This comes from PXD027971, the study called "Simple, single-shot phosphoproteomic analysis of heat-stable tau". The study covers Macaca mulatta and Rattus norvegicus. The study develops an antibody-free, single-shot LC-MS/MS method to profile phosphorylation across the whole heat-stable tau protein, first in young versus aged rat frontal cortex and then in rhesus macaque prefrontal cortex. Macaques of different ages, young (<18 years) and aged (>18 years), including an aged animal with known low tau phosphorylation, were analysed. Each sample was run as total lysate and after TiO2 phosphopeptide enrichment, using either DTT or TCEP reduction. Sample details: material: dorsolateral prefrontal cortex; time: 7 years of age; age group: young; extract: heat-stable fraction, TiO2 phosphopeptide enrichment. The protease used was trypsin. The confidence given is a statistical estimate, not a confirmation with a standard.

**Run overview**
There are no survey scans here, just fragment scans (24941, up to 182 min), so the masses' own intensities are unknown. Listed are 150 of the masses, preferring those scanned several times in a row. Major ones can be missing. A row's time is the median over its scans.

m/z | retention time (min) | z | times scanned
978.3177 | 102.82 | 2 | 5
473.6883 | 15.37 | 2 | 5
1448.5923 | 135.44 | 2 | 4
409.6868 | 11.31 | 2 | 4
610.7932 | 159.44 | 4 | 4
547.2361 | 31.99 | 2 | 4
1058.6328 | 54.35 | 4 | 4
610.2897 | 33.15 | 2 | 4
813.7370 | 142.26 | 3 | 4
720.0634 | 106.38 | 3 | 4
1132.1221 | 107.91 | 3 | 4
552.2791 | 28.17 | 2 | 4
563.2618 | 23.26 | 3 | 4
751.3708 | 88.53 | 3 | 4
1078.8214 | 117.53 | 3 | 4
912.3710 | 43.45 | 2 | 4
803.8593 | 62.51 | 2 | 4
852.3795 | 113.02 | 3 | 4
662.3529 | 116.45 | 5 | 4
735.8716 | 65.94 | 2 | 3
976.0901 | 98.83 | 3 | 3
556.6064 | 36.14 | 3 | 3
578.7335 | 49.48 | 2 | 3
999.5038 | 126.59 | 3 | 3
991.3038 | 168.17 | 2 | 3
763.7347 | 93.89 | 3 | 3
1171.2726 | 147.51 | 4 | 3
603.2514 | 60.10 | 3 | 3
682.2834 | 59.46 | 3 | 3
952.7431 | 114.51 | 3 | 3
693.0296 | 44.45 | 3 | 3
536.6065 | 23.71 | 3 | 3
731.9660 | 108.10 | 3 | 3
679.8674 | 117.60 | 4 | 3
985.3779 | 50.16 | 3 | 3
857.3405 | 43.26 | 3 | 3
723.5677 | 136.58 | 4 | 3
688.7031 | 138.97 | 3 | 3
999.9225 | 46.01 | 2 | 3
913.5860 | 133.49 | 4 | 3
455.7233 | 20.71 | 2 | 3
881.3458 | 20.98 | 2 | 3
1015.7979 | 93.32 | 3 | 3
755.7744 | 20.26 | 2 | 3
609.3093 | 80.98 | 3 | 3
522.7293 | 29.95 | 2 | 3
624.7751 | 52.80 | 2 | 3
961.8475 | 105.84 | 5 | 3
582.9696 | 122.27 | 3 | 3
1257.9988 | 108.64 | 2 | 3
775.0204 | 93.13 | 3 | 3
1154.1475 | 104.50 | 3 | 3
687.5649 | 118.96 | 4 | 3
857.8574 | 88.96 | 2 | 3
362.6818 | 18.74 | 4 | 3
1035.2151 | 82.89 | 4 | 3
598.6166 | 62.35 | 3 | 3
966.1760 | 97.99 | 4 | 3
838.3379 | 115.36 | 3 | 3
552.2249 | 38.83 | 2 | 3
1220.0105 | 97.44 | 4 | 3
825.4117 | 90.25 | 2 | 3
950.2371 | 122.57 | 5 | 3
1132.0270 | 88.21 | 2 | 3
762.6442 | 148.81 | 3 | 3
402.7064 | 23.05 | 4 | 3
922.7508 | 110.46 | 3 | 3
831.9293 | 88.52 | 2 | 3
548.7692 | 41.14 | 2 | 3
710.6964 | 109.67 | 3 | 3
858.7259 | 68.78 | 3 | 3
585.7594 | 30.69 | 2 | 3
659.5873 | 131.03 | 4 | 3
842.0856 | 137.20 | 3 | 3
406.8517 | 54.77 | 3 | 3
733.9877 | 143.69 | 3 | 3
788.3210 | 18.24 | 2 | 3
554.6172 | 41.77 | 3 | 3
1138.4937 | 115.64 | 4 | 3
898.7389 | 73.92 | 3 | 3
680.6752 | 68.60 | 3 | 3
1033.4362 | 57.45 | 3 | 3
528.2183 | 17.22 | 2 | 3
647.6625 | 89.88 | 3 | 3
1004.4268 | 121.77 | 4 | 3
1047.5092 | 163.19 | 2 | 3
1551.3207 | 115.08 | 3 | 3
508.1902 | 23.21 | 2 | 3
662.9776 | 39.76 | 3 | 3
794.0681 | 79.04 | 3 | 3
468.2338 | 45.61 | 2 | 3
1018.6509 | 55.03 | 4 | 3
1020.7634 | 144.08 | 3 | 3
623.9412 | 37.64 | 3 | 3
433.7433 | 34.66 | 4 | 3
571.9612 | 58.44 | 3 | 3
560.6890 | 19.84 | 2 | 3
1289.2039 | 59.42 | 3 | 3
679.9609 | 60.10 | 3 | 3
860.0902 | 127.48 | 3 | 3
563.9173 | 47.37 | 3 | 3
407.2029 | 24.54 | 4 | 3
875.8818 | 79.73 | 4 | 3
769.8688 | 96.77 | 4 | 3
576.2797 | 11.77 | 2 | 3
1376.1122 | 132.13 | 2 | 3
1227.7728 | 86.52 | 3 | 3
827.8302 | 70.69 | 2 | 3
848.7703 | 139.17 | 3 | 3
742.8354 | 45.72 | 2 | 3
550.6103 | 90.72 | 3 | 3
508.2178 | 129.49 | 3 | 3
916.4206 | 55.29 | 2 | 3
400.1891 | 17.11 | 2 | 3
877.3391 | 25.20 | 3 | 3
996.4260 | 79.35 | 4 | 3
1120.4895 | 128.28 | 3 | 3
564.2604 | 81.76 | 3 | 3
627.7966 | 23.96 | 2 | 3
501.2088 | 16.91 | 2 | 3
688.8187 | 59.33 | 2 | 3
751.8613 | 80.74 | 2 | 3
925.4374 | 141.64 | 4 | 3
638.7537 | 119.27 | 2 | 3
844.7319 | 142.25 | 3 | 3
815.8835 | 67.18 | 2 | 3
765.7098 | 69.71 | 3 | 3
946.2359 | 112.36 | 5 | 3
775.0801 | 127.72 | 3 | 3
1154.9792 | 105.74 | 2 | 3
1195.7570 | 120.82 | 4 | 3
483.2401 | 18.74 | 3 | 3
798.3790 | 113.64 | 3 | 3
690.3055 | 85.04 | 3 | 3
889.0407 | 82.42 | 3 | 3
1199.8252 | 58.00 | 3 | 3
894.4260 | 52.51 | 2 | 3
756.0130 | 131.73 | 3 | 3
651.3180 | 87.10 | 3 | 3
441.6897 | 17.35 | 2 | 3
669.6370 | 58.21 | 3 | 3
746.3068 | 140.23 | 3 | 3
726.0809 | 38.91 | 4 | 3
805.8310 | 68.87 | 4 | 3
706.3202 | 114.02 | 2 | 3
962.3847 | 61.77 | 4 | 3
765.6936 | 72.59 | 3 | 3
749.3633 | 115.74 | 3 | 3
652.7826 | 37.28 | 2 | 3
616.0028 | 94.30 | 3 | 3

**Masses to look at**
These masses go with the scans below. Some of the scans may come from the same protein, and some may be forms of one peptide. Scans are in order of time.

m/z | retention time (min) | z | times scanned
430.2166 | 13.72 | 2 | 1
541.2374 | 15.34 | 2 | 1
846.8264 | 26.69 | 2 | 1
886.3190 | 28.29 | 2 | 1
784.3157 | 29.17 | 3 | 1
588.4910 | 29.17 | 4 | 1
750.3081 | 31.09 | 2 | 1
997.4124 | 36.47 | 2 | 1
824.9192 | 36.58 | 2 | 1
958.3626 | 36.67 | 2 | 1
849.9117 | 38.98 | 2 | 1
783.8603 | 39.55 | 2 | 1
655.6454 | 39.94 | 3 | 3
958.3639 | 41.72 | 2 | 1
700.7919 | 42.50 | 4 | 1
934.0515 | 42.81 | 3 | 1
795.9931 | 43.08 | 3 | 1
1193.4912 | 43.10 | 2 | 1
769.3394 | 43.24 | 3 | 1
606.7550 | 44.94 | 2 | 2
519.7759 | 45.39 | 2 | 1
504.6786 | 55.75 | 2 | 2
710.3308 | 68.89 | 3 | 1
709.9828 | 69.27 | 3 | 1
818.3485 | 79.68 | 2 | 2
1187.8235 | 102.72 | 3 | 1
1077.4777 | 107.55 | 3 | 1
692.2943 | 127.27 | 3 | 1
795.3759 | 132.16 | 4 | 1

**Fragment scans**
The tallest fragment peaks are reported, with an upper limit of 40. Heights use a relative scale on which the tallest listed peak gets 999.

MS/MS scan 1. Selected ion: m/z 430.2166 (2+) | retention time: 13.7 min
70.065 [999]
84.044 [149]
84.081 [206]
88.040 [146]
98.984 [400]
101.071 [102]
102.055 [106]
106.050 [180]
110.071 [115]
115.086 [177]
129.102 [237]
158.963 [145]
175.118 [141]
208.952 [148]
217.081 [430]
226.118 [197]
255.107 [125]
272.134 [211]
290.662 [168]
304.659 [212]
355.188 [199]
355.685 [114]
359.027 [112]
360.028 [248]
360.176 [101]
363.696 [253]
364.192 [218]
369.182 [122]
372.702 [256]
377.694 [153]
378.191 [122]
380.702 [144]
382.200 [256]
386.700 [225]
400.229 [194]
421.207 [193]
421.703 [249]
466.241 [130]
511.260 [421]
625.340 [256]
Hits:
* DRKPQES (prob. 0.95)
From: Erythrocyte membrane protein band 4.1 like 1 (EPB41L1, F6UAX5)
Fragment assignments:
* 106.050 = y1
* 372.702 = y6++
* 272.134 = b2
* 400.229 = b3
* 625.340 = b5
* 377.694 = b6++
* 217.081 = y2-H2O
* 363.696 = y6-H2O++
* 364.192 = y6-NH3++
* 255.107 = b2-NH3
* 304.659 = b5-NH3++
* 369.182 = b6-NH3++
* 88.040 = a1
* 421.207 = precursor-H2O++
* 421.703 = precursor-NH3++
* 226.118 = int PQ
* 70.065 = imm. P
* 84.044 = imm. E-H2O
* 84.081 = imm. K-NH3
* 101.071 = imm. Q
* 102.055 = imm. E

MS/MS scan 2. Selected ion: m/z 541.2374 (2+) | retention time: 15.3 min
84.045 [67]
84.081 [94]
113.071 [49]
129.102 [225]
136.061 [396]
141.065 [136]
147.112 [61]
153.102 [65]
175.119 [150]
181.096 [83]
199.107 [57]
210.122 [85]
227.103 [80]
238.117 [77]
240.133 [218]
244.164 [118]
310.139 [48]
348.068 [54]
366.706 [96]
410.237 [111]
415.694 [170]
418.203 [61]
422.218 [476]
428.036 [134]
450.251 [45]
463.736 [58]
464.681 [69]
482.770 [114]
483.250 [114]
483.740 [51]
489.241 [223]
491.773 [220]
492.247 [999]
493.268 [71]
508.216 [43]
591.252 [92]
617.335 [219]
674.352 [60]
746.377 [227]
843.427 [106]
Hits:
* GT[+79.9663]PEKANER (prob. 0.99)
From: a variant or close relative of Erythrocyte membrane protein band 4.1 like 1 (EPB41L1, F6UAX5)
Fragment assignments:
* 175.119 = y1
* 418.203 = y3
* 489.241 = y4
* 617.335 = y5
* 746.377 = y6
* 843.427 = y7
* 422.218 = y7++
* 463.736 = y8-H3PO4++
* 141.065 = b2-H3PO4
* 238.117 = b3-H3PO4
* 492.247 = precursor-H3PO4++
* 199.107 = int PE-CO
* 227.103 = int PE
* 84.045 = imm. E-H2O
* 84.081 = imm. K-NH3

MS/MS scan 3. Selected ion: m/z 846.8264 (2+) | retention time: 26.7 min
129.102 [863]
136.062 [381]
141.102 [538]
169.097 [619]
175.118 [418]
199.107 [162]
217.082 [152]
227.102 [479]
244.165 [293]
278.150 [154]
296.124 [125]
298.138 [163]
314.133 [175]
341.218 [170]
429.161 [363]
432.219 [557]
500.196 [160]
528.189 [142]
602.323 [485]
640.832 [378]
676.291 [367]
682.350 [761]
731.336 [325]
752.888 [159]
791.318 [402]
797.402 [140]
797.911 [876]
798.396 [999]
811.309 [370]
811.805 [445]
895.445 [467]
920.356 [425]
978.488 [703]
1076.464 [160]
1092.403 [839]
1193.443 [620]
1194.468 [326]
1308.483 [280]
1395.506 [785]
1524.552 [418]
Hits:
* APESDTGDEDQ[+0.9840]DQER (prob. 0.90)
* APESDTGDEDQDQ[+0.9840]ER (prob. 0.05)
From: Erythrocyte membrane protein band 4.1 like 1 (EPB41L1, F6UAX5)
Fragment assignments (first sequence):
* 175.118 = y1
* 432.219 = y3
* 676.291 = y5
* 791.318 = y6
* 920.356 = y7
* 1092.403 = y9
* 1193.443 = y10
* 1308.483 = y11
* 1395.506 = y12
* 1524.552 = y13
* 811.309 = y14++
* 169.097 = b2
* 298.138 = b3
* 500.196 = b5
* 141.102 = a2
* 199.107 = int PE-CO
* 217.082 = int ES
* 227.102 = int PE
* 296.124 = int PES-H2O
* 314.133 = int PES
* 429.161 = int PESD
* 811.805 = y14++ isotope

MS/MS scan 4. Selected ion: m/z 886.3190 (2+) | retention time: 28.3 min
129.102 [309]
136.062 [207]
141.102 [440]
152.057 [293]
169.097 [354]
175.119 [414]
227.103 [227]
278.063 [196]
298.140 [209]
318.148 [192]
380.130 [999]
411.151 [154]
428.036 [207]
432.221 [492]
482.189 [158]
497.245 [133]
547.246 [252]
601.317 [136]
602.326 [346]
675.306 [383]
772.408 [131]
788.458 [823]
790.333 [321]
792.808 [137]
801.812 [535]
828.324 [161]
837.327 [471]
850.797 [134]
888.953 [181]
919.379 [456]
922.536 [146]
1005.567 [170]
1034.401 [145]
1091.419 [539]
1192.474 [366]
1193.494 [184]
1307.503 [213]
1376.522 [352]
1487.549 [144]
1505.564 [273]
Against scan 3, the neutral mass is about 78.99 Da heavier. Recurring here: that scan's b2, b3, y1 and y3. Shifted by that mass, divided by the ion's charge: scan 3's y14++ to 850.797.
Hits:
* APES[+79.9663]DTGDEDQDQER (prob. 0.99)
From: Erythrocyte membrane protein band 4.1 like 1 (EPB41L1, F6UAX5)
Fragment assignments:
* 175.119 = y1
* 432.221 = y3
* 547.246 = y4
* 675.306 = y5
* 790.333 = y6
* 919.379 = y7
* 1034.401 = y8
* 1091.419 = y9
* 1192.474 = y10
* 1307.503 = y11
* 850.797 = y14++
* 169.097 = b2
* 298.140 = b3
* 1376.522 = y12-H3PO4
* 1505.564 = y13-H3PO4
* 801.812 = y14-H3PO4++
* 482.189 = b5-H3PO4
* 141.102 = a2
* 837.327 = precursor-H3PO4++
* 227.103 = int PE

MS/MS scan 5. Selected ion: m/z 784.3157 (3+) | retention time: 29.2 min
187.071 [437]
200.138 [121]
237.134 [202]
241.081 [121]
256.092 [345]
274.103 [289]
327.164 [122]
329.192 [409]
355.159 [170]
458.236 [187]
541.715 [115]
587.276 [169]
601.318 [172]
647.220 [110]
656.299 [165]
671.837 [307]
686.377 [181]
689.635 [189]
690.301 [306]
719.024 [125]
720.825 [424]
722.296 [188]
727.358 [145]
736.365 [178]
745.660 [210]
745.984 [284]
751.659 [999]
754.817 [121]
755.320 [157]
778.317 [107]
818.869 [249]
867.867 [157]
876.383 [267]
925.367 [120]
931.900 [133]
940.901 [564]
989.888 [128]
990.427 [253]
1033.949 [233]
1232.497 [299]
Hits:
* GESVEDKEHEEGRDS[+79.9663]EEGPR (prob. 0.99)
From: Hepatoma-derived growth factor-related protein 2 (HDGFRP2, I0FH21)
Fragment assignments:
* 329.192 = y3
* 458.236 = y4
* 587.276 = y5
* 541.715 = y9++
* 925.367 = y15++
* 989.888 = y16++
* 722.296 = y18+++
* 187.071 = b2
* 274.103 = b3
* 656.299 = y6-H3PO4
* 690.301 = y12-H3PO4++
* 754.817 = y13-H3PO4++
* 818.869 = y14-H3PO4++
* 876.383 = y15-H3PO4++
* 940.901 = y16-H3PO4++
* 990.427 = y17-H3PO4++
* 1033.949 = y18-H3PO4++
* 256.092 = b3-H2O
* 355.159 = b4-H2O
* 751.659 = precursor-H3PO4+++
* 778.317 = precursor-H2O+++
* 755.320 = y13-H3PO4++ isotope

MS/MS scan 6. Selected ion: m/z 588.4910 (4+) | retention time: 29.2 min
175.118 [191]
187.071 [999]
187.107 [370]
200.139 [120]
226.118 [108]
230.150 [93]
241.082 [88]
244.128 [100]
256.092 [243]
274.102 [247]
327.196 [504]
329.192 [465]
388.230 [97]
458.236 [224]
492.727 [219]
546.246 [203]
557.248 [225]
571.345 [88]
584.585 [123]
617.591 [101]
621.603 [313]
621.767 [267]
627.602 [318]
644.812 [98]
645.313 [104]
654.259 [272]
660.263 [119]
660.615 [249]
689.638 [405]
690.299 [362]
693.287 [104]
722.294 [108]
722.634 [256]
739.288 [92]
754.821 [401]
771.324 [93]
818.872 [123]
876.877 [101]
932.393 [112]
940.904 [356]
Same neutral mass as scan 5, at another charge and at about the same time. Shared peaks include scan 5's b2, b3, y3, y4 and y18+++.
Hits:
* GESVEDKEHEEGRDS[+79.9663]EEGPR (prob. 0.99)
From: Hepatoma-derived growth factor-related protein 2 (HDGFRP2, I0FH21)
Fragment assignments:
* 175.118 = y1
* 329.192 = y3
* 458.236 = y4
* 739.288 = y12++
* 660.263 = y16+++
* 693.287 = y17+++
* 722.294 = y18+++
* 187.071 = b2
* 274.102 = b3
* 771.324 = y7-H3PO4
* 492.727 = y9-H3PO4++
* 557.248 = y10-H3PO4++
* 621.767 = y11-H3PO4++
* 690.299 = y12-H3PO4++
* 754.821 = y13-H3PO4++
* 818.872 = y14-H3PO4++
* 940.904 = y16-H3PO4++
* 256.092 = b3-H2O
* 187.107 = int SV
* 244.128 = int DK
* 722.634 = y18+++ isotope

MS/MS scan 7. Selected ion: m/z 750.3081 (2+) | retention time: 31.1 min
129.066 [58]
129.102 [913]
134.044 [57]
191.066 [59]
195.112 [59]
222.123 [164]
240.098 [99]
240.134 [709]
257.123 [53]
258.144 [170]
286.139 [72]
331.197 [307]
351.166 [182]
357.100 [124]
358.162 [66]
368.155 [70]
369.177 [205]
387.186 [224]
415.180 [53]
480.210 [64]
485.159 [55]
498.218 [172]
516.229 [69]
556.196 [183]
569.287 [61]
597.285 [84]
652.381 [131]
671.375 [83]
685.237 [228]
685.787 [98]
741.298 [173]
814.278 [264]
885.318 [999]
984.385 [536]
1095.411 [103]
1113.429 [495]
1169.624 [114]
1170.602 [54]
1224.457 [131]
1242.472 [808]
Hits: no reliable match

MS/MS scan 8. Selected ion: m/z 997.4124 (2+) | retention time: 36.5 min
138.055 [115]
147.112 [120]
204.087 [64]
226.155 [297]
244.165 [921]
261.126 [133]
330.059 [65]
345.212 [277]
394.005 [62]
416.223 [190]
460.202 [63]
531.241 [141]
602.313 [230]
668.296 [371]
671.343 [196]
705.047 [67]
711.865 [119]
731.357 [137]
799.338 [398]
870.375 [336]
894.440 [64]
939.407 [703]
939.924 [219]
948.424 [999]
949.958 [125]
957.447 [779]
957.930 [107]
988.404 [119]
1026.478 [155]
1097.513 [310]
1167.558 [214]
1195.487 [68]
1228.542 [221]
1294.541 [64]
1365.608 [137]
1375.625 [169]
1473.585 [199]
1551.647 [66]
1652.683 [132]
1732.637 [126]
Hits:
* SKDEAHMAS[+79.9663]PEEGAETPK (prob. 0.99)
From: Erythrocyte membrane protein band 4.1 like 1 (EPB41L1, F6UAX5)
Fragment assignments:
* 147.112 = y1
* 244.165 = y2
* 345.212 = y3
* 602.313 = y6
* 731.357 = y7
* 957.447 = y9
* 1195.487 = y11
* 460.202 = b4
* 531.241 = b5
* 668.296 = b6
* 799.338 = b7
* 870.375 = b8
* 226.155 = y2-H2O
* 1026.478 = y10-H3PO4
* 1097.513 = y11-H3PO4
* 1228.542 = y12-H3PO4
* 1365.608 = y13-H3PO4
* 1294.541 = b12-H3PO4
* 1551.647 = b15-H3PO4
* 1652.683 = b16-H3PO4
* 1732.637 = b16-H2O
* 948.424 = precursor-H3PO4++
* 988.404 = precursor-H2O++

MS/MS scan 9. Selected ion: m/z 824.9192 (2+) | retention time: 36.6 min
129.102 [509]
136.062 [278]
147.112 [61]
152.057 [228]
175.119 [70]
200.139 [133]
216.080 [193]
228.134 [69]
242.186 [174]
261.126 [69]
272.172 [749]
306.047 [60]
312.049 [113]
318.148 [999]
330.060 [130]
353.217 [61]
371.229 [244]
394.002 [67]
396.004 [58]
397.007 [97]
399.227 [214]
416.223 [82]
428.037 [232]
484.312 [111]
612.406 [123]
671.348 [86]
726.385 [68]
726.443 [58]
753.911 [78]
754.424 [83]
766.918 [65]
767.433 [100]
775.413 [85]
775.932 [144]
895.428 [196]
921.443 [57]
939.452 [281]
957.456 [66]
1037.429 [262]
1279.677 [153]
Hits:
* IKELKPEQETT[+79.9663]PR (prob. 0.90)
* IKELKPEQET[+79.9663]TPR (prob. 0.05)
From: Erythrocyte membrane protein band 4.1 like 1 (EPB41L1, F6UAX5)
Fragment assignments (first sequence):
* 175.119 = y1
* 272.172 = y2
* 1037.429 = y8
* 242.186 = b2
* 371.229 = b3
* 484.312 = b4
* 612.406 = b5
* 939.452 = y8-H3PO4
* 353.217 = b3-H2O
* 1279.677 = b11-H3PO4
* 775.932 = precursor-H3PO4++

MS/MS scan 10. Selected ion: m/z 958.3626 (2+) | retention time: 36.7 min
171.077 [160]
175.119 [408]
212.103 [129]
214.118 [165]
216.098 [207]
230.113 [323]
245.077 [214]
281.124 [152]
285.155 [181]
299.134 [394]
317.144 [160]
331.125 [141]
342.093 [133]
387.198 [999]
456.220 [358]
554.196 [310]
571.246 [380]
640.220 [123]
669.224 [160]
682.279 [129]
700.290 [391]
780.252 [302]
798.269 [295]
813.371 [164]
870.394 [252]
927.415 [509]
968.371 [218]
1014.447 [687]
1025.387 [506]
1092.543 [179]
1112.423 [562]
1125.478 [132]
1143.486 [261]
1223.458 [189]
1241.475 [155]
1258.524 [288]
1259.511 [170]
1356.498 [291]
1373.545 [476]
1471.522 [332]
Hits:
* GATSQDDESGGIEDS[+79.9663]PDR (prob. 0.99)
From: Erythrocyte membrane protein band 4.1 like 1 (EPB41L1, F6UAX5)
Fragment assignments:
* 175.119 = y1
* 387.198 = y3
* 554.196 = y4
* 669.224 = y5
* 798.269 = y6
* 968.371 = y8
* 1025.387 = y9
* 1112.423 = y10
* 1241.475 = y11
* 1356.498 = y12
* 1471.522 = y13
* 230.113 = b3
* 317.144 = b4
* 456.220 = y4-H3PO4
* 571.246 = y5-H3PO4
* 700.290 = y6-H3PO4
* 780.252 = y6-H2O
* 813.371 = y7-H3PO4
* 870.394 = y8-H3PO4
* 927.415 = y9-H3PO4
* 1014.447 = y10-H3PO4
* 1143.486 = y11-H3PO4
* 1223.458 = y11-H2O
* 1258.524 = y12-H3PO4
* 1373.545 = y13-H3PO4
* 212.103 = b3-H2O
* 299.134 = b4-H2O
* 216.098 = int SQ
* 245.077 = int DE
* 331.125 = int SQD

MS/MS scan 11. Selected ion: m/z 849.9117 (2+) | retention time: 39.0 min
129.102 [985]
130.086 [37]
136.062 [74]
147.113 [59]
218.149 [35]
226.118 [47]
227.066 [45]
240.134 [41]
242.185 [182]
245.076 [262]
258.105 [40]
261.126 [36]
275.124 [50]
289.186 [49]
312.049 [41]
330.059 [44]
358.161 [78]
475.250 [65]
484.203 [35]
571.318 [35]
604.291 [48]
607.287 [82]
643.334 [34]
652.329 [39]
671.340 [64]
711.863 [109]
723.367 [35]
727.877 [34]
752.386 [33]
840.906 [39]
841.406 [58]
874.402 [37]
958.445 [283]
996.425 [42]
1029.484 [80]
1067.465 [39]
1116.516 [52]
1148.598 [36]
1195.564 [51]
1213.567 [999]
Hits:
* EDLKPSAPQ[+0.9840]QEGEAAK (prob. 0.50)
* EDLKPSAPQQ[+0.9840]EGEAAK (prob. 0.45)
From: Gamma-synuclein (EGK_19662, A0A8J8XDQ0)
Fragment assignments (first sequence):
* 147.113 = y1
* 218.149 = y2
* 289.186 = y3
* 475.250 = y5
* 604.291 = y6
* 958.445 = y9
* 1029.484 = y10
* 1116.516 = y11
* 1213.567 = y12
* 607.287 = y12++
* 671.340 = y13++
* 727.877 = y14++
* 245.076 = b2
* 358.161 = b3
* 129.102 = y1-H2O
* 130.086 = y1-NH3
* 1195.564 = y12-H2O
* 227.066 = b2-H2O
* 652.329 = b6-H2O
* 723.367 = b7-H2O
* 840.906 = precursor-H2O++
* 841.406 = precursor-NH3++
* 242.185 = int LK
* 484.203 = int PQ[+0.9840]QE

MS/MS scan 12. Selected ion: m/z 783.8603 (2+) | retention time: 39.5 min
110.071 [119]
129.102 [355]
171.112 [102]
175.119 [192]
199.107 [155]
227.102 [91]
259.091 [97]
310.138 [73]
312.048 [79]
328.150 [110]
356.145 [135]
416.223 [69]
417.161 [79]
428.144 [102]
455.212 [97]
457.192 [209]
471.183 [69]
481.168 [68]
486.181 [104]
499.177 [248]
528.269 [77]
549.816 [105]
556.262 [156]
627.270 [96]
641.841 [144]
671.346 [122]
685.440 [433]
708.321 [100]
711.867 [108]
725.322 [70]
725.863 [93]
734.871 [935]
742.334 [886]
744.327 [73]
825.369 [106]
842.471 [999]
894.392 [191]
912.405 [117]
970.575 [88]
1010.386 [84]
Hits:
* ADS[+79.9663]DGAKPETVAVAR (prob. 0.90)
From: Hepatoma-derived growth factor-related protein 2 (HDGFRP2, I0FH21)
Fragment assignments:
* 175.119 = y1
* 842.471 = y8
* 970.575 = y9
* 549.816 = y11++
* 641.841 = y13-H3PO4++
* 428.144 = b5-H3PO4
* 499.177 = b6-H3PO4
* 627.270 = b7-H3PO4
* 734.871 = precursor-H3PO4++
* 310.138 = int PET-H2O
* 328.150 = int PET

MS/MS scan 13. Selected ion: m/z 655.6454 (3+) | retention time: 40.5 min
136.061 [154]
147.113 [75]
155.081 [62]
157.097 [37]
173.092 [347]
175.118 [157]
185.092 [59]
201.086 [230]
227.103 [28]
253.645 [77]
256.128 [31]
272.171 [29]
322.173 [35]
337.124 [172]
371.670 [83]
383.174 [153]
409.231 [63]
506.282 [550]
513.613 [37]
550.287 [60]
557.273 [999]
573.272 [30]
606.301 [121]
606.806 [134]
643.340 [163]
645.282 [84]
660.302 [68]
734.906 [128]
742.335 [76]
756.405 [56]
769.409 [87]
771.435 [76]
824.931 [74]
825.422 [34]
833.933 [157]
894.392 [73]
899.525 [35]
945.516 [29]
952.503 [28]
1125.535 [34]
Hits:
* AEES[+79.9663]PTEELKKHPPHR (prob. 0.99)
From: Erythrocyte membrane protein band 4.1 like 1 (EPB41L1, F6UAX5)
Fragment assignments:
* 175.118 = y1
* 409.231 = y3
* 506.282 = y4
* 253.645 = y4++
* 643.340 = y5
* 322.173 = y5++
* 771.435 = y6
* 899.525 = y7
* 734.906 = y12++
* 201.086 = b2
* 769.409 = y13-H3PO4++
* 833.933 = y14-H3PO4++
* 173.092 = a2

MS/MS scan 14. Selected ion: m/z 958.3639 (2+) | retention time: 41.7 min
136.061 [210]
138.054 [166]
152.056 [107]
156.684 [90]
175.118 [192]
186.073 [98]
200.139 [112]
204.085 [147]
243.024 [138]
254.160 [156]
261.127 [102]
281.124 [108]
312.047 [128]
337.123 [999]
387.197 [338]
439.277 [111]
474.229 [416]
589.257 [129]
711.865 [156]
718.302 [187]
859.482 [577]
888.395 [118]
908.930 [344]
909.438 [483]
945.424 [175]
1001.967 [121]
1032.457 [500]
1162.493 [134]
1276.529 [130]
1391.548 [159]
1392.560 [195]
Hits:
* GATS[+79.9663]QDDESGGIEDSPDR (prob. 0.65)
* GAT[+79.9663]SQDDESGGIEDSPDR (prob. 0.35)
From: Erythrocyte membrane protein band 4.1 like 1 (EPB41L1, F6UAX5)
Fragment assignments (first sequence):
* 175.118 = y1
* 387.197 = y3
* 474.229 = y4
* 589.257 = y5
* 718.302 = y6
* 888.395 = y8
* 945.424 = y9
* 1032.457 = y10
* 1276.529 = y12
* 1391.548 = y13
* 1392.560 = y13 isotope

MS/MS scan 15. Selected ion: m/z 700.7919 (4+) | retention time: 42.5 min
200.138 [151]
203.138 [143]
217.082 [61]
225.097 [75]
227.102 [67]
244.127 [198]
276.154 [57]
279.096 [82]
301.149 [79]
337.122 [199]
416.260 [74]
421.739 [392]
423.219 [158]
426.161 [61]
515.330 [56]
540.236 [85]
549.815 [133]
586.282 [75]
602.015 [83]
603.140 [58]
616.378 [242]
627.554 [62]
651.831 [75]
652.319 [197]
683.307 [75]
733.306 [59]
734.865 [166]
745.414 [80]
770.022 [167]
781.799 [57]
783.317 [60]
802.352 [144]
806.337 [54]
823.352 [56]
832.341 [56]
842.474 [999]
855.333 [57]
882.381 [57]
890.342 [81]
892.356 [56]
Hits:
* KAPS[+79.9663]ASDS[+79.9663]DSKADS[+79.9663]DGAKPETVAVAR (prob. 0.15)
* KAPS[+79.9663]ASDSDS[+79.9663]KADS[+79.9663]DGAKPETVAVAR (prob. 0.15)
* KAPSAS[+79.9663]DSDS[+79.9663]KADS[+79.9663]DGAKPETVAVAR (prob. 0.15)
* KAPSASDS[+79.9663]DS[+79.9663]KADS[+79.9663]DGAKPETVAVAR (prob. 0.10)
From: Hepatoma-derived growth factor-related protein 2 (HDGFRP2, I0FH21), if the peptide is right
Fragment assignments (first sequence):
* 416.260 = y4
* 515.330 = y5
* 616.378 = y6
* 745.414 = y7
* 842.474 = y8
* 421.739 = y8++
* 549.815 = y11++
* 200.138 = b2
* 734.865 = y15-H3PO4++
* 227.102 = int PE

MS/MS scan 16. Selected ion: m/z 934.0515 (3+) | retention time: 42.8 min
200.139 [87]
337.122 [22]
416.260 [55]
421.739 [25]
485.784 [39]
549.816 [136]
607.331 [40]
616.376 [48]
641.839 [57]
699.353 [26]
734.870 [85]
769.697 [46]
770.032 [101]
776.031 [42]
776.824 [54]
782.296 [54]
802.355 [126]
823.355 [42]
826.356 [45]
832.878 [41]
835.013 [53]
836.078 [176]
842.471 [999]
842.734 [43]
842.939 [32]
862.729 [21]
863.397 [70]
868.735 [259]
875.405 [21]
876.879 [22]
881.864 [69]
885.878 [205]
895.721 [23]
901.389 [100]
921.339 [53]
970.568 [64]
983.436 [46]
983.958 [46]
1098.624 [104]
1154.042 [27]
Hits:
* KAPS[+79.9663]ASDS[+79.9663]DSKADS[+79.9663]DGAKPETVAVAR (prob. 0.40)
* KAPSAS[+79.9663]DS[+79.9663]DSKADS[+79.9663]DGAKPETVAVAR (prob. 0.25)
* KAPS[+79.9663]AS[+79.9663]DSDSKADS[+79.9663]DGAKPETVAVAR (prob. 0.05)
* KAPS[+79.9663]ASDSDS[+79.9663]KADS[+79.9663]DGAKPETVAVAR (prob. 0.05)
From: Hepatoma-derived growth factor-related protein 2 (HDGFRP2, I0FH21), if the peptide is right
Fragment assignments (first sequence):
* 416.260 = y4
* 616.376 = y6
* 842.471 = y8
* 421.739 = y8++
* 970.568 = y9
* 485.784 = y9++
* 1098.624 = y11
* 549.816 = y11++
* 607.331 = y12++
* 200.139 = b2
* 641.839 = y13-H3PO4++
* 699.353 = y14-H3PO4++
* 734.870 = y15-H3PO4++
* 921.339 = b9-H3PO4
* 901.389 = precursor-H3PO4+++

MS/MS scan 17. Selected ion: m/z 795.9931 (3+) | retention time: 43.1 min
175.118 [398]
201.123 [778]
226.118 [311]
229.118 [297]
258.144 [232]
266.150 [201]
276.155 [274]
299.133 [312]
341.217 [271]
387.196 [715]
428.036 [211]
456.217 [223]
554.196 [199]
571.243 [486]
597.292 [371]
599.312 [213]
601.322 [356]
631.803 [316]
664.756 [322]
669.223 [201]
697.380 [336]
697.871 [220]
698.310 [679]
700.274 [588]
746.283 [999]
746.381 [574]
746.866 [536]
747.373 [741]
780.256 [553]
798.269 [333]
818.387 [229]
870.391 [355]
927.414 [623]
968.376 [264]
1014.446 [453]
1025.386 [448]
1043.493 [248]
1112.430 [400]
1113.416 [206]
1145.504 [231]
Compared with scan 10, this peptide measures about 470.25 Da heavier. Recurring here: that scan's y1, y3, y4, y5, y6, y8, y9 and y10.
Hits:
* DLNKGATSQDDESGGIEDS[+79.9663]PDR (prob. 0.99)
From: Erythrocyte membrane protein band 4.1 like 1 (EPB41L1, F6UAX5)
Fragment assignments:
* 175.118 = y1
* 387.196 = y3
* 554.196 = y4
* 669.223 = y5
* 798.269 = y6
* 968.376 = y8
* 1025.386 = y9
* 1112.430 = y10
* 229.118 = b2
* 599.312 = b6
* 1145.504 = b11
* 456.217 = y4-H3PO4
* 571.243 = y5-H3PO4
* 780.256 = y6-H2O
* 870.391 = y8-H3PO4
* 927.414 = y9-H3PO4
* 1014.446 = y10-H3PO4
* 201.123 = a2

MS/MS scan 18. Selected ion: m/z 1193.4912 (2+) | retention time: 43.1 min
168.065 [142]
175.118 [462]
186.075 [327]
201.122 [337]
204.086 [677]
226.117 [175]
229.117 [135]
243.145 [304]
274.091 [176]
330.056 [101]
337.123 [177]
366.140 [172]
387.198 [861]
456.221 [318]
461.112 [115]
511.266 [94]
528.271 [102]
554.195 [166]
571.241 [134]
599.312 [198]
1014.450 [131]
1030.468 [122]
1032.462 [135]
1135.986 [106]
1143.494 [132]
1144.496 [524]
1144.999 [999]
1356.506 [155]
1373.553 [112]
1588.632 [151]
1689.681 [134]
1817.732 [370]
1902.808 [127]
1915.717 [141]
The same neutral mass as scan 17, at another charge and at about the same time. Recurring here: that scan's b2, b6, y1, y3 and y4.
Hits:
* DLNKGATSQDDESGGIEDS[+79.9663]PDR (prob. 0.99)
From: Erythrocyte membrane protein band 4.1 like 1 (EPB41L1, F6UAX5)
Fragment assignments:
* 175.118 = y1
* 387.198 = y3
* 554.195 = y4
* 1356.506 = y12
* 1915.717 = y18
* 229.117 = b2
* 528.271 = b5
* 599.312 = b6
* 1030.468 = b10
* 456.221 = y4-H3PO4
* 571.241 = y5-H3PO4
* 1014.450 = y10-H3PO4
* 1143.494 = y11-H3PO4
* 1373.553 = y13-H3PO4
* 1588.632 = y15-H3PO4
* 1689.681 = y16-H3PO4
* 1817.732 = y18-H3PO4
* 201.122 = a2
* 1144.496 = precursor-H3PO4++
* 243.145 = int NK
* 1144.999 = precursor-H3PO4++ isotope

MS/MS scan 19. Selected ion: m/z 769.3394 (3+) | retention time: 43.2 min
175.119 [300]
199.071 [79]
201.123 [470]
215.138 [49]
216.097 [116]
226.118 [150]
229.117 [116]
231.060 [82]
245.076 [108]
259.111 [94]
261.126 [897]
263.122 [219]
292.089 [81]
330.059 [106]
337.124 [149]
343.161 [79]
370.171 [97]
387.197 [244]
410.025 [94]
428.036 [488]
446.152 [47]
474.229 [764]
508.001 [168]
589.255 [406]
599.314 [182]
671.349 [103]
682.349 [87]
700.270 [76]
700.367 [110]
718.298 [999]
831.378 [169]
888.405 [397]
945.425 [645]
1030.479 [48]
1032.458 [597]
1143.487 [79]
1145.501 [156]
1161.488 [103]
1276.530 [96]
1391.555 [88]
Relative to scan 17, this peptide measures about 79.96 Da lighter. Recurring here: scan 17's b2, b6, b11, y1 and y3. Moved by the same mass: scan 17's y4 to 474.229, y5 to 589.255, y6 to 718.298, y8 to 888.405, y9 to 945.425.
Hits:
* DLNKGATSQDDESGGIEDSPDR (prob. 0.99)
From: Erythrocyte membrane protein band 4.1 like 1 (EPB41L1, F6UAX5)
Fragment assignments:
* 175.119 = y1
* 387.197 = y3
* 474.229 = y4
* 589.255 = y5
* 718.298 = y6
* 831.378 = y7
* 888.405 = y8
* 945.425 = y9
* 1032.458 = y10
* 1161.488 = y11
* 1276.530 = y12
* 1391.555 = y13
* 229.117 = b2
* 343.161 = b3
* 599.314 = b6
* 700.367 = b7
* 1030.479 = b10
* 1145.501 = b11
* 370.171 = y3-NH3
* 1143.487 = y11-H2O
* 682.349 = b7-H2O
* 201.123 = a2
* 216.097 = int SQ
* 231.060 = int DD
* 245.076 = int DE
* 446.152 = int SQDD

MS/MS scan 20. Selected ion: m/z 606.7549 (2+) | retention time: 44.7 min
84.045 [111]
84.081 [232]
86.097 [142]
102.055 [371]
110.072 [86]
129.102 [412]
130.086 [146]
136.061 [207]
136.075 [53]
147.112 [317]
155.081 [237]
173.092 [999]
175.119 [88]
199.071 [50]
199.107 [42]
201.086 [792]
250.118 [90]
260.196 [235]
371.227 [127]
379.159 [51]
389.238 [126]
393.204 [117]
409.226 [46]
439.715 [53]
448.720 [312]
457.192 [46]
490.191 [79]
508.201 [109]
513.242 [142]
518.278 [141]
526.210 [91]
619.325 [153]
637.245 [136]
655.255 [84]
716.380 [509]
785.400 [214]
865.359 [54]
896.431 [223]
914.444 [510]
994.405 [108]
Hits:
* AEES[+79.9663]PTEELK (prob. 0.99)
From: Erythrocyte membrane protein band 4.1 like 1 (EPB41L1, F6UAX5)
Fragment assignments:
* 147.112 = y1
* 260.196 = y2
* 389.238 = y3
* 518.278 = y4
* 619.325 = y5
* 716.380 = y6
* 201.086 = b2
* 129.102 = y1-H2O
* 130.086 = y1-NH3
* 371.227 = y3-H2O
* 785.400 = y7-H3PO4
* 865.359 = y7-H2O
* 393.204 = y7-H3PO4++
* 914.444 = y8-H3PO4
* 994.405 = y8-H2O
* 173.092 = a2
* 199.107 = int PT
* 457.192 = int PTEE
* 84.045 = imm. E-H2O
* 84.081 = imm. K-NH3
* 86.097 = imm. L/I
* 102.055 = imm. E

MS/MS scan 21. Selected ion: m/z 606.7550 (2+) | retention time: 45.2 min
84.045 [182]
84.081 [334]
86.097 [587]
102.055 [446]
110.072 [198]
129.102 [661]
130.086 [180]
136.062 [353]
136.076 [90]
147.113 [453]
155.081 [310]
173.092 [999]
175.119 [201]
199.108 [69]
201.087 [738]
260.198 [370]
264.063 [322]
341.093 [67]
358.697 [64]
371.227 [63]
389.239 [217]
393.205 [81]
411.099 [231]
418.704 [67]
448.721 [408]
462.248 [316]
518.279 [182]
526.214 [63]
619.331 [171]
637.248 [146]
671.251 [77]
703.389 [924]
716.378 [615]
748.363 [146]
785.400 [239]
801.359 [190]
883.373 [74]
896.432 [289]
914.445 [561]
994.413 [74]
Same precursor as scan 20. Recurring here: scan 20's b2, y1, y2, y3, y4, y5 and y6.
Hits:
* AEES[+79.9663]PTEELK (prob. 0.99)
From: Erythrocyte membrane protein band 4.1 like 1 (EPB41L1, F6UAX5)
Fragment assignments:
* 147.113 = y1
* 260.198 = y2
* 389.239 = y3
* 518.279 = y4
* 619.331 = y5
* 716.378 = y6
* 358.697 = y6++
* 883.373 = y7
* 201.087 = b2
* 129.102 = y1-H2O
* 130.086 = y1-NH3
* 371.227 = y3-H2O
* 785.400 = y7-H3PO4
* 393.205 = y7-H3PO4++
* 914.445 = y8-H3PO4
* 994.413 = y8-H2O
* 173.092 = a2
* 199.108 = int PT
* 84.045 = imm. E-H2O
* 84.081 = imm. K-NH3
* 86.097 = imm. L/I
* 102.055 = imm. E

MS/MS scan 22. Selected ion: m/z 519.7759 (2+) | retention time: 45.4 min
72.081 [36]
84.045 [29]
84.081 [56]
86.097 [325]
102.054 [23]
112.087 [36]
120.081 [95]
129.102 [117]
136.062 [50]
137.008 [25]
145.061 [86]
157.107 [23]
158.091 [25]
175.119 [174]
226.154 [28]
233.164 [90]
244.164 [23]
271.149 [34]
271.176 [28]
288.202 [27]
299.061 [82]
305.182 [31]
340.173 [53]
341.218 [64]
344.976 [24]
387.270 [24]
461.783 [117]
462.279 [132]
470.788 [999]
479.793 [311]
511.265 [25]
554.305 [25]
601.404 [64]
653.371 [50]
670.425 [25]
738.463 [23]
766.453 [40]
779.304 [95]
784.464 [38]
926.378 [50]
Hits:
* RNS[+79.9663]TIVLR (prob. 0.99)
From: Neuron navigator 1 (NAV1, A0A1D5QAQ3)
Fragment assignments:
* 175.119 = y1
* 288.202 = y2
* 387.270 = y3
* 601.404 = y5
* 271.149 = b2
* 157.107 = y1-H2O
* 158.091 = y1-NH3
* 271.176 = y2-NH3
* 670.425 = y6-H3PO4
* 784.464 = y7-H3PO4
* 340.173 = b3-H3PO4
* 554.305 = b5-H3PO4
* 653.371 = b6-H3PO4
* 766.453 = b7-H3PO4
* 470.788 = precursor-H3PO4++
* 511.265 = precursor-NH3++
* 72.081 = imm. V
* 86.097 = imm. L/I
* 112.087 = imm. R-NH3

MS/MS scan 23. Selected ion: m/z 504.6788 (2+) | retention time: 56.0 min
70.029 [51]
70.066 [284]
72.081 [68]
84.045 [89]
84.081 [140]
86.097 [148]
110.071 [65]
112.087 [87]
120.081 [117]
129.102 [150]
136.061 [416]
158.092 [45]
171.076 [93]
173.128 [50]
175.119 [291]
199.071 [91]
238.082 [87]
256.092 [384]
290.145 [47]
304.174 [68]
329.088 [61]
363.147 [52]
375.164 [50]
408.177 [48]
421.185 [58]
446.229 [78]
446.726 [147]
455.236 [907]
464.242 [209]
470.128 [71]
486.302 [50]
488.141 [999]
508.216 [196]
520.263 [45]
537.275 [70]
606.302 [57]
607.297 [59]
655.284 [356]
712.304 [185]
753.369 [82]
Hits:
* S[+79.9663]EGFSMDR (prob. 0.99)
From: Hepatoma-derived growth factor-related protein 2 (HDGFRP2, I0FH21)
Fragment assignments:
* 175.119 = y1
* 290.145 = y2
* 421.185 = y3
* 508.216 = y4
* 655.284 = y5
* 712.304 = y6
* 158.092 = y1-NH3
* 199.071 = b2-H3PO4
* 256.092 = b3-H3PO4
* 84.045 = imm. E-H2O
* 112.087 = imm. R-NH3
* 120.081 = imm. F

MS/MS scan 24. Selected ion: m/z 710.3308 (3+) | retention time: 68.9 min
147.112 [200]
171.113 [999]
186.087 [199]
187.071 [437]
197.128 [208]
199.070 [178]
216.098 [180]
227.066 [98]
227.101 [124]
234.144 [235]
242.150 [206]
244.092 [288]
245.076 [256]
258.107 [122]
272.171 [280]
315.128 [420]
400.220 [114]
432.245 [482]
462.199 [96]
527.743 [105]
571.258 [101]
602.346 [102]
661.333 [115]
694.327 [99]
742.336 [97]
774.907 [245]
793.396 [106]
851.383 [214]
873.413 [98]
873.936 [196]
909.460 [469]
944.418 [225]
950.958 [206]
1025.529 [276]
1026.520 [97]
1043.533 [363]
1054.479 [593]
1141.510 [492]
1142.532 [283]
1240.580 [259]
Hits: unknown

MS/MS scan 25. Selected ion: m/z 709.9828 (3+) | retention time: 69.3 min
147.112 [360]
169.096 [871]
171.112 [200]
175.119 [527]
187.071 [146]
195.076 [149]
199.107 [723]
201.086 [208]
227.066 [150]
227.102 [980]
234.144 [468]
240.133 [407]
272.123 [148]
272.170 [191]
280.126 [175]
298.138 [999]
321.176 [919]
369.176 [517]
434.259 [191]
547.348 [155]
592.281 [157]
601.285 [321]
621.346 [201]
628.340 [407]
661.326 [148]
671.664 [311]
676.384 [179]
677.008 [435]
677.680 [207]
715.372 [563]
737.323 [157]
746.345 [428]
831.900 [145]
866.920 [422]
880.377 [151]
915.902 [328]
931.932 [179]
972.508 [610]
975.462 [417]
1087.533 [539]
Hits:
* APEAAVSEDGKS[+79.9663]DDELLSSK (prob. 0.85)
* APEAAVS[+79.9663]EDGKSDDELLSSK (prob. 0.10)
From: Neuron navigator 1 (NAV1, A0A1D5QAQ3)
Fragment assignments (first sequence):
* 147.112 = y1
* 234.144 = y2
* 321.176 = y3
* 434.259 = y4
* 547.348 = y5
* 676.384 = y6
* 880.377 = y16++
* 915.902 = y17++
* 169.096 = b2
* 298.138 = b3
* 369.176 = b4
* 975.462 = y9-H3PO4
* 746.345 = y14-H3PO4++
* 866.920 = y17-H3PO4++
* 280.126 = b3-H2O
* 171.112 = int AV
* 199.107 = int PE-CO
* 201.086 = int EA
* 227.102 = int PE
* 272.123 = int EAA

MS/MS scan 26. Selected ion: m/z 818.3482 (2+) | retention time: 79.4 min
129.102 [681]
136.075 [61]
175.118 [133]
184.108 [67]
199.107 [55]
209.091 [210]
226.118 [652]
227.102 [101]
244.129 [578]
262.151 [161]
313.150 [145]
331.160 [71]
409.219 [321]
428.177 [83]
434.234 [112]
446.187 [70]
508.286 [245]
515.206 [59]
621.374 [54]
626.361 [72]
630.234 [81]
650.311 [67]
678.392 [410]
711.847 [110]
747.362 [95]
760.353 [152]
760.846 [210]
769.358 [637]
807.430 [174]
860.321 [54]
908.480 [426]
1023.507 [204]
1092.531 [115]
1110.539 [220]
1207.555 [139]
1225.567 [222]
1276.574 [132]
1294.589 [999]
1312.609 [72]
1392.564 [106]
Hits:
* DKSDS[+79.9663]DTEGLVFSR (prob. 0.85)
* DKS[+79.9663]DSDTEGLVFSR (prob. 0.10)
From: Erythrocyte membrane protein band 4.1 like 1 (EPB41L1, F6UAX5)
Fragment assignments (first sequence):
* 175.118 = y1
* 262.151 = y2
* 409.219 = y3
* 508.286 = y4
* 621.374 = y5
* 678.392 = y6
* 807.430 = y7
* 908.480 = y8
* 1023.507 = y9
* 1392.564 = y12
* 244.129 = b2
* 331.160 = b3
* 446.187 = b4
* 1092.531 = y10-H3PO4
* 1207.555 = y11-H3PO4
* 1294.589 = y12-H3PO4
* 711.847 = y13-H3PO4++
* 226.118 = b2-H2O
* 227.102 = b2-NH3
* 313.150 = b3-H2O
* 428.177 = b4-H2O
* 515.206 = b5-H3PO4
* 630.234 = b6-H3PO4
* 860.321 = b8-H3PO4
* 1276.574 = b12-H3PO4
* 769.358 = precursor-H3PO4++

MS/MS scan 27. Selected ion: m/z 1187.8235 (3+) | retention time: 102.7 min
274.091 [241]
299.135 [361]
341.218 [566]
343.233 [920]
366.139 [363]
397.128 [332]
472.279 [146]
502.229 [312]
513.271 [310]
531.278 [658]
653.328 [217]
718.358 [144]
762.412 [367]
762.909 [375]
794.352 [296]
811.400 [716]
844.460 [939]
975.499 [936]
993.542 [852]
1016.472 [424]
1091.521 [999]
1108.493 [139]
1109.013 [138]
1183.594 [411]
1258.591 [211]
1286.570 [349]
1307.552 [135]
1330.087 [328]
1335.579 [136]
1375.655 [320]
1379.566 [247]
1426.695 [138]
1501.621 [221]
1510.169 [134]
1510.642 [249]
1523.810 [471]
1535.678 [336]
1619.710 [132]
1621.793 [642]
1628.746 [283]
Hits:
* GATSQDDESGGIEDS[+79.9663]PDRGAC[+57.0215]STPDMPQFEPVK isolated at M+1 (prob. 0.85)
From: Erythrocyte membrane protein band 4.1 like 1 (EPB41L1, F6UAX5)
Fragment assignments:
* 343.233 = y3
* 472.279 = y4
* 844.460 = y7
* 975.499 = y8
* 1375.655 = y12
* 1535.678 = y13
* 1016.472 = y18++
* 1335.579 = y24++
* 1108.493 = y20-H3PO4++
* 1286.570 = y24-H3PO4++
* 1330.087 = y25-H3PO4++
* 299.135 = b4-H2O
* 502.229 = int PQFE

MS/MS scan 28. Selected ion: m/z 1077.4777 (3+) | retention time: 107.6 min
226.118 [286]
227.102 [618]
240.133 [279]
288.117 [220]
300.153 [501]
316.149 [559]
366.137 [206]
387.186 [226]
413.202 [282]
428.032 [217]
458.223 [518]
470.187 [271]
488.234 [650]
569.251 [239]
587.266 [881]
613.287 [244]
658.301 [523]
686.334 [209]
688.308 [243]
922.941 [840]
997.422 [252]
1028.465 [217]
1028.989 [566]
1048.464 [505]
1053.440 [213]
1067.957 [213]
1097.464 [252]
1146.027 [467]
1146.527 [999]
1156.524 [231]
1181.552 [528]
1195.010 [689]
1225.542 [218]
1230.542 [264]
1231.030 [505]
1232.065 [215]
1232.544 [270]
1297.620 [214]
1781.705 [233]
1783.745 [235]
Hits: no confident match

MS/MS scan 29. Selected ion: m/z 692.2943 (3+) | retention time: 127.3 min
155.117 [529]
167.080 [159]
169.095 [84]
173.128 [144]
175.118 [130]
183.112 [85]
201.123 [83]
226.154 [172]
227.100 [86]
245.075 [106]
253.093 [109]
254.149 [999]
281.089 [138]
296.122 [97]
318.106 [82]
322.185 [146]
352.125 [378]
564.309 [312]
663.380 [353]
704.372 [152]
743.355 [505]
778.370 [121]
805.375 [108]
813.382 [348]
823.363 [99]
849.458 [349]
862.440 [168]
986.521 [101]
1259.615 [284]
Hits:
* S[+79.9663]LAAS[+79.9663]PEGSEHWVFIER (prob. 0.99)
From: Erythrocyte membrane protein band 4.1 like 1 (EPB41L1, F6UAX5)
Fragment assignments:
* 175.118 = y1
* 564.309 = y4
* 663.380 = y5
* 849.458 = y6
* 986.521 = y7
* 1259.615 = y10
* 743.355 = y12++
* 281.089 = b2
* 352.125 = b3
* 813.382 = y14-H3PO4++
* 183.112 = b2-H3PO4
* 254.149 = b3-H3PO4
* 253.093 = a2
* 227.100 = int PE

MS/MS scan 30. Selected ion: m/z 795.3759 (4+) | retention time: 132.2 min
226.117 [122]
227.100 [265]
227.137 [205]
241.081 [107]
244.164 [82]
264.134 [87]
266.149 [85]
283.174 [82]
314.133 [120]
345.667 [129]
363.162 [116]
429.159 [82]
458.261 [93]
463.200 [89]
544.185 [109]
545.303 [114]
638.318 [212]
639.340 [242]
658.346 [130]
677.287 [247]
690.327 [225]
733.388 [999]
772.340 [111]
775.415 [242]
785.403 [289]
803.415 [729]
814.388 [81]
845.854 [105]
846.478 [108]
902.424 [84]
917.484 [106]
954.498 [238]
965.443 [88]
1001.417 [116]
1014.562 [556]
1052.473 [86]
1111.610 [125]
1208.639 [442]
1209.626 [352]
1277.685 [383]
Hits:
* HSHTIGGLPESDDQSELPS[+79.9663]PPALPMSLSAK (prob. 0.90)
From: Neuron navigator 1 (NAV1, A0A1D5QAQ3)
Fragment assignments:
* 733.388 = y7
* 846.478 = y8
* 1014.562 = y10
* 1111.610 = y11
* 463.200 = b4
* 690.327 = b7
* 345.667 = b7++
* 803.415 = b8
* 845.854 = b16++
* 1277.685 = y13-H3PO4
* 639.340 = y13-H3PO4++
* 965.443 = y18-H2O++
* 785.403 = b8-H2O
* 772.340 = b15-H2O++
* 775.415 = a8
* 227.100 = int PE
* 266.149 = int PPA
* 314.133 = int PES
* 429.159 = int PESD
* 544.185 = int PESDD

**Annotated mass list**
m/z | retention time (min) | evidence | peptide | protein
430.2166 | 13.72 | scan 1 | DRKPQES | EPB41L1
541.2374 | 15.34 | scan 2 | GT[+79.9663]PEKANER | a variant or close relative of EPB41L1
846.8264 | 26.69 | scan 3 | APESDTGDEDQ[+0.9840]DQER (site uncertain) | EPB41L1
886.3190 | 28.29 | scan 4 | APES[+79.9663]DTGDEDQDQER | EPB41L1
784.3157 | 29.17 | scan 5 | GESVEDKEHEEGRDS[+79.9663]EEGPR | HDGFRP2
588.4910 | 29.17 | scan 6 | GESVEDKEHEEGRDS[+79.9663]EEGPR | HDGFRP2
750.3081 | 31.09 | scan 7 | unassigned | -
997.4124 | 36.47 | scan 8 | SKDEAHMAS[+79.9663]PEEGAETPK | EPB41L1
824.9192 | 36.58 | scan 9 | IKELKPEQETT[+79.9663]PR (site uncertain) | EPB41L1
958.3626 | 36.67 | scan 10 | GATSQDDESGGIEDS[+79.9663]PDR | EPB41L1
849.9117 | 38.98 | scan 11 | EDLKPSAPQ[+0.9840]QEGEAAK (site uncertain) | Gamma-synuclein (A0A8J8XDQ0)
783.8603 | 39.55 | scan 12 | ADS[+79.9663]DGAKPETVAVAR | HDGFRP2
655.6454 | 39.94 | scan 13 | AEES[+79.9663]PTEELKKHPPHR | EPB41L1
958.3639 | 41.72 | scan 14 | GATS[+79.9663]QDDESGGIEDSPDR (site uncertain) | EPB41L1
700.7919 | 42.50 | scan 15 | KAPS[+79.9663]ASDS[+79.9663]DSKADS[+79.9663]DGAKPETVAVAR (only a guess) | HDGFRP2, if the peptide is right
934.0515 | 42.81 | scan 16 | KAPS[+79.9663]ASDS[+79.9663]DSKADS[+79.9663]DGAKPETVAVAR (only a guess) | HDGFRP2, if the peptide is right
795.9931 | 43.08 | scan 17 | DLNKGATSQDDESGGIEDS[+79.9663]PDR | EPB41L1
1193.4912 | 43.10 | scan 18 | DLNKGATSQDDESGGIEDS[+79.9663]PDR | EPB41L1
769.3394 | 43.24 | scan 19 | DLNKGATSQDDESGGIEDSPDR | EPB41L1
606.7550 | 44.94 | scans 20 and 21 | AEES[+79.9663]PTEELK | EPB41L1
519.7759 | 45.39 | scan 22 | RNS[+79.9663]TIVLR | NAV1
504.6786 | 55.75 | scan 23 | S[+79.9663]EGFSMDR | HDGFRP2
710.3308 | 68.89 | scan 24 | unassigned | -
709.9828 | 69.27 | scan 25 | APEAAVSEDGKS[+79.9663]DDELLSSK (site uncertain) | NAV1
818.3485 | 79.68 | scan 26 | DKSDS[+79.9663]DTEGLVFSR (site uncertain) | EPB41L1
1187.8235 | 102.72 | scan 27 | GATSQDDESGGIEDS[+79.9663]PDRGAC[+57.0215]STPDMPQFEPVK isolated at M+1 | EPB41L1
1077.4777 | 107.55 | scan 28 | unassigned | -
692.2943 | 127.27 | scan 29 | S[+79.9663]LAAS[+79.9663]PEGSEHWVFIER | EPB41L1
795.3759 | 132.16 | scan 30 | HSHTIGGLPESDDQSELPS[+79.9663]PPALPMSLSAK | NAV1

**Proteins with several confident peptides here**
- Scans 1, 2, 3, 4, 8, 9, 10, 13, 14, 17, 18, 19, 20, 21, 26, 27 and 29: 12 peptides of Erythrocyte membrane protein band 4.1 like 1 (EPB41L1, F6UAX5) or of its close relatives.
- Scans 5, 6, 12 and 23: 3 peptides of Hepatoma-derived growth factor-related protein 2 (HDGFRP2, I0FH21). These scans cover residues 238-252, 454-461 and 611-630 of its 671 residues. Scans 15 and 16 may belong here too.
- Scans 22, 25 and 30: 3 peptides of Neuron navigator 1 (NAV1, A0A1D5QAQ3). These scans cover residues 472-491, 734-741 and 1247-1276 of its 2158 residues.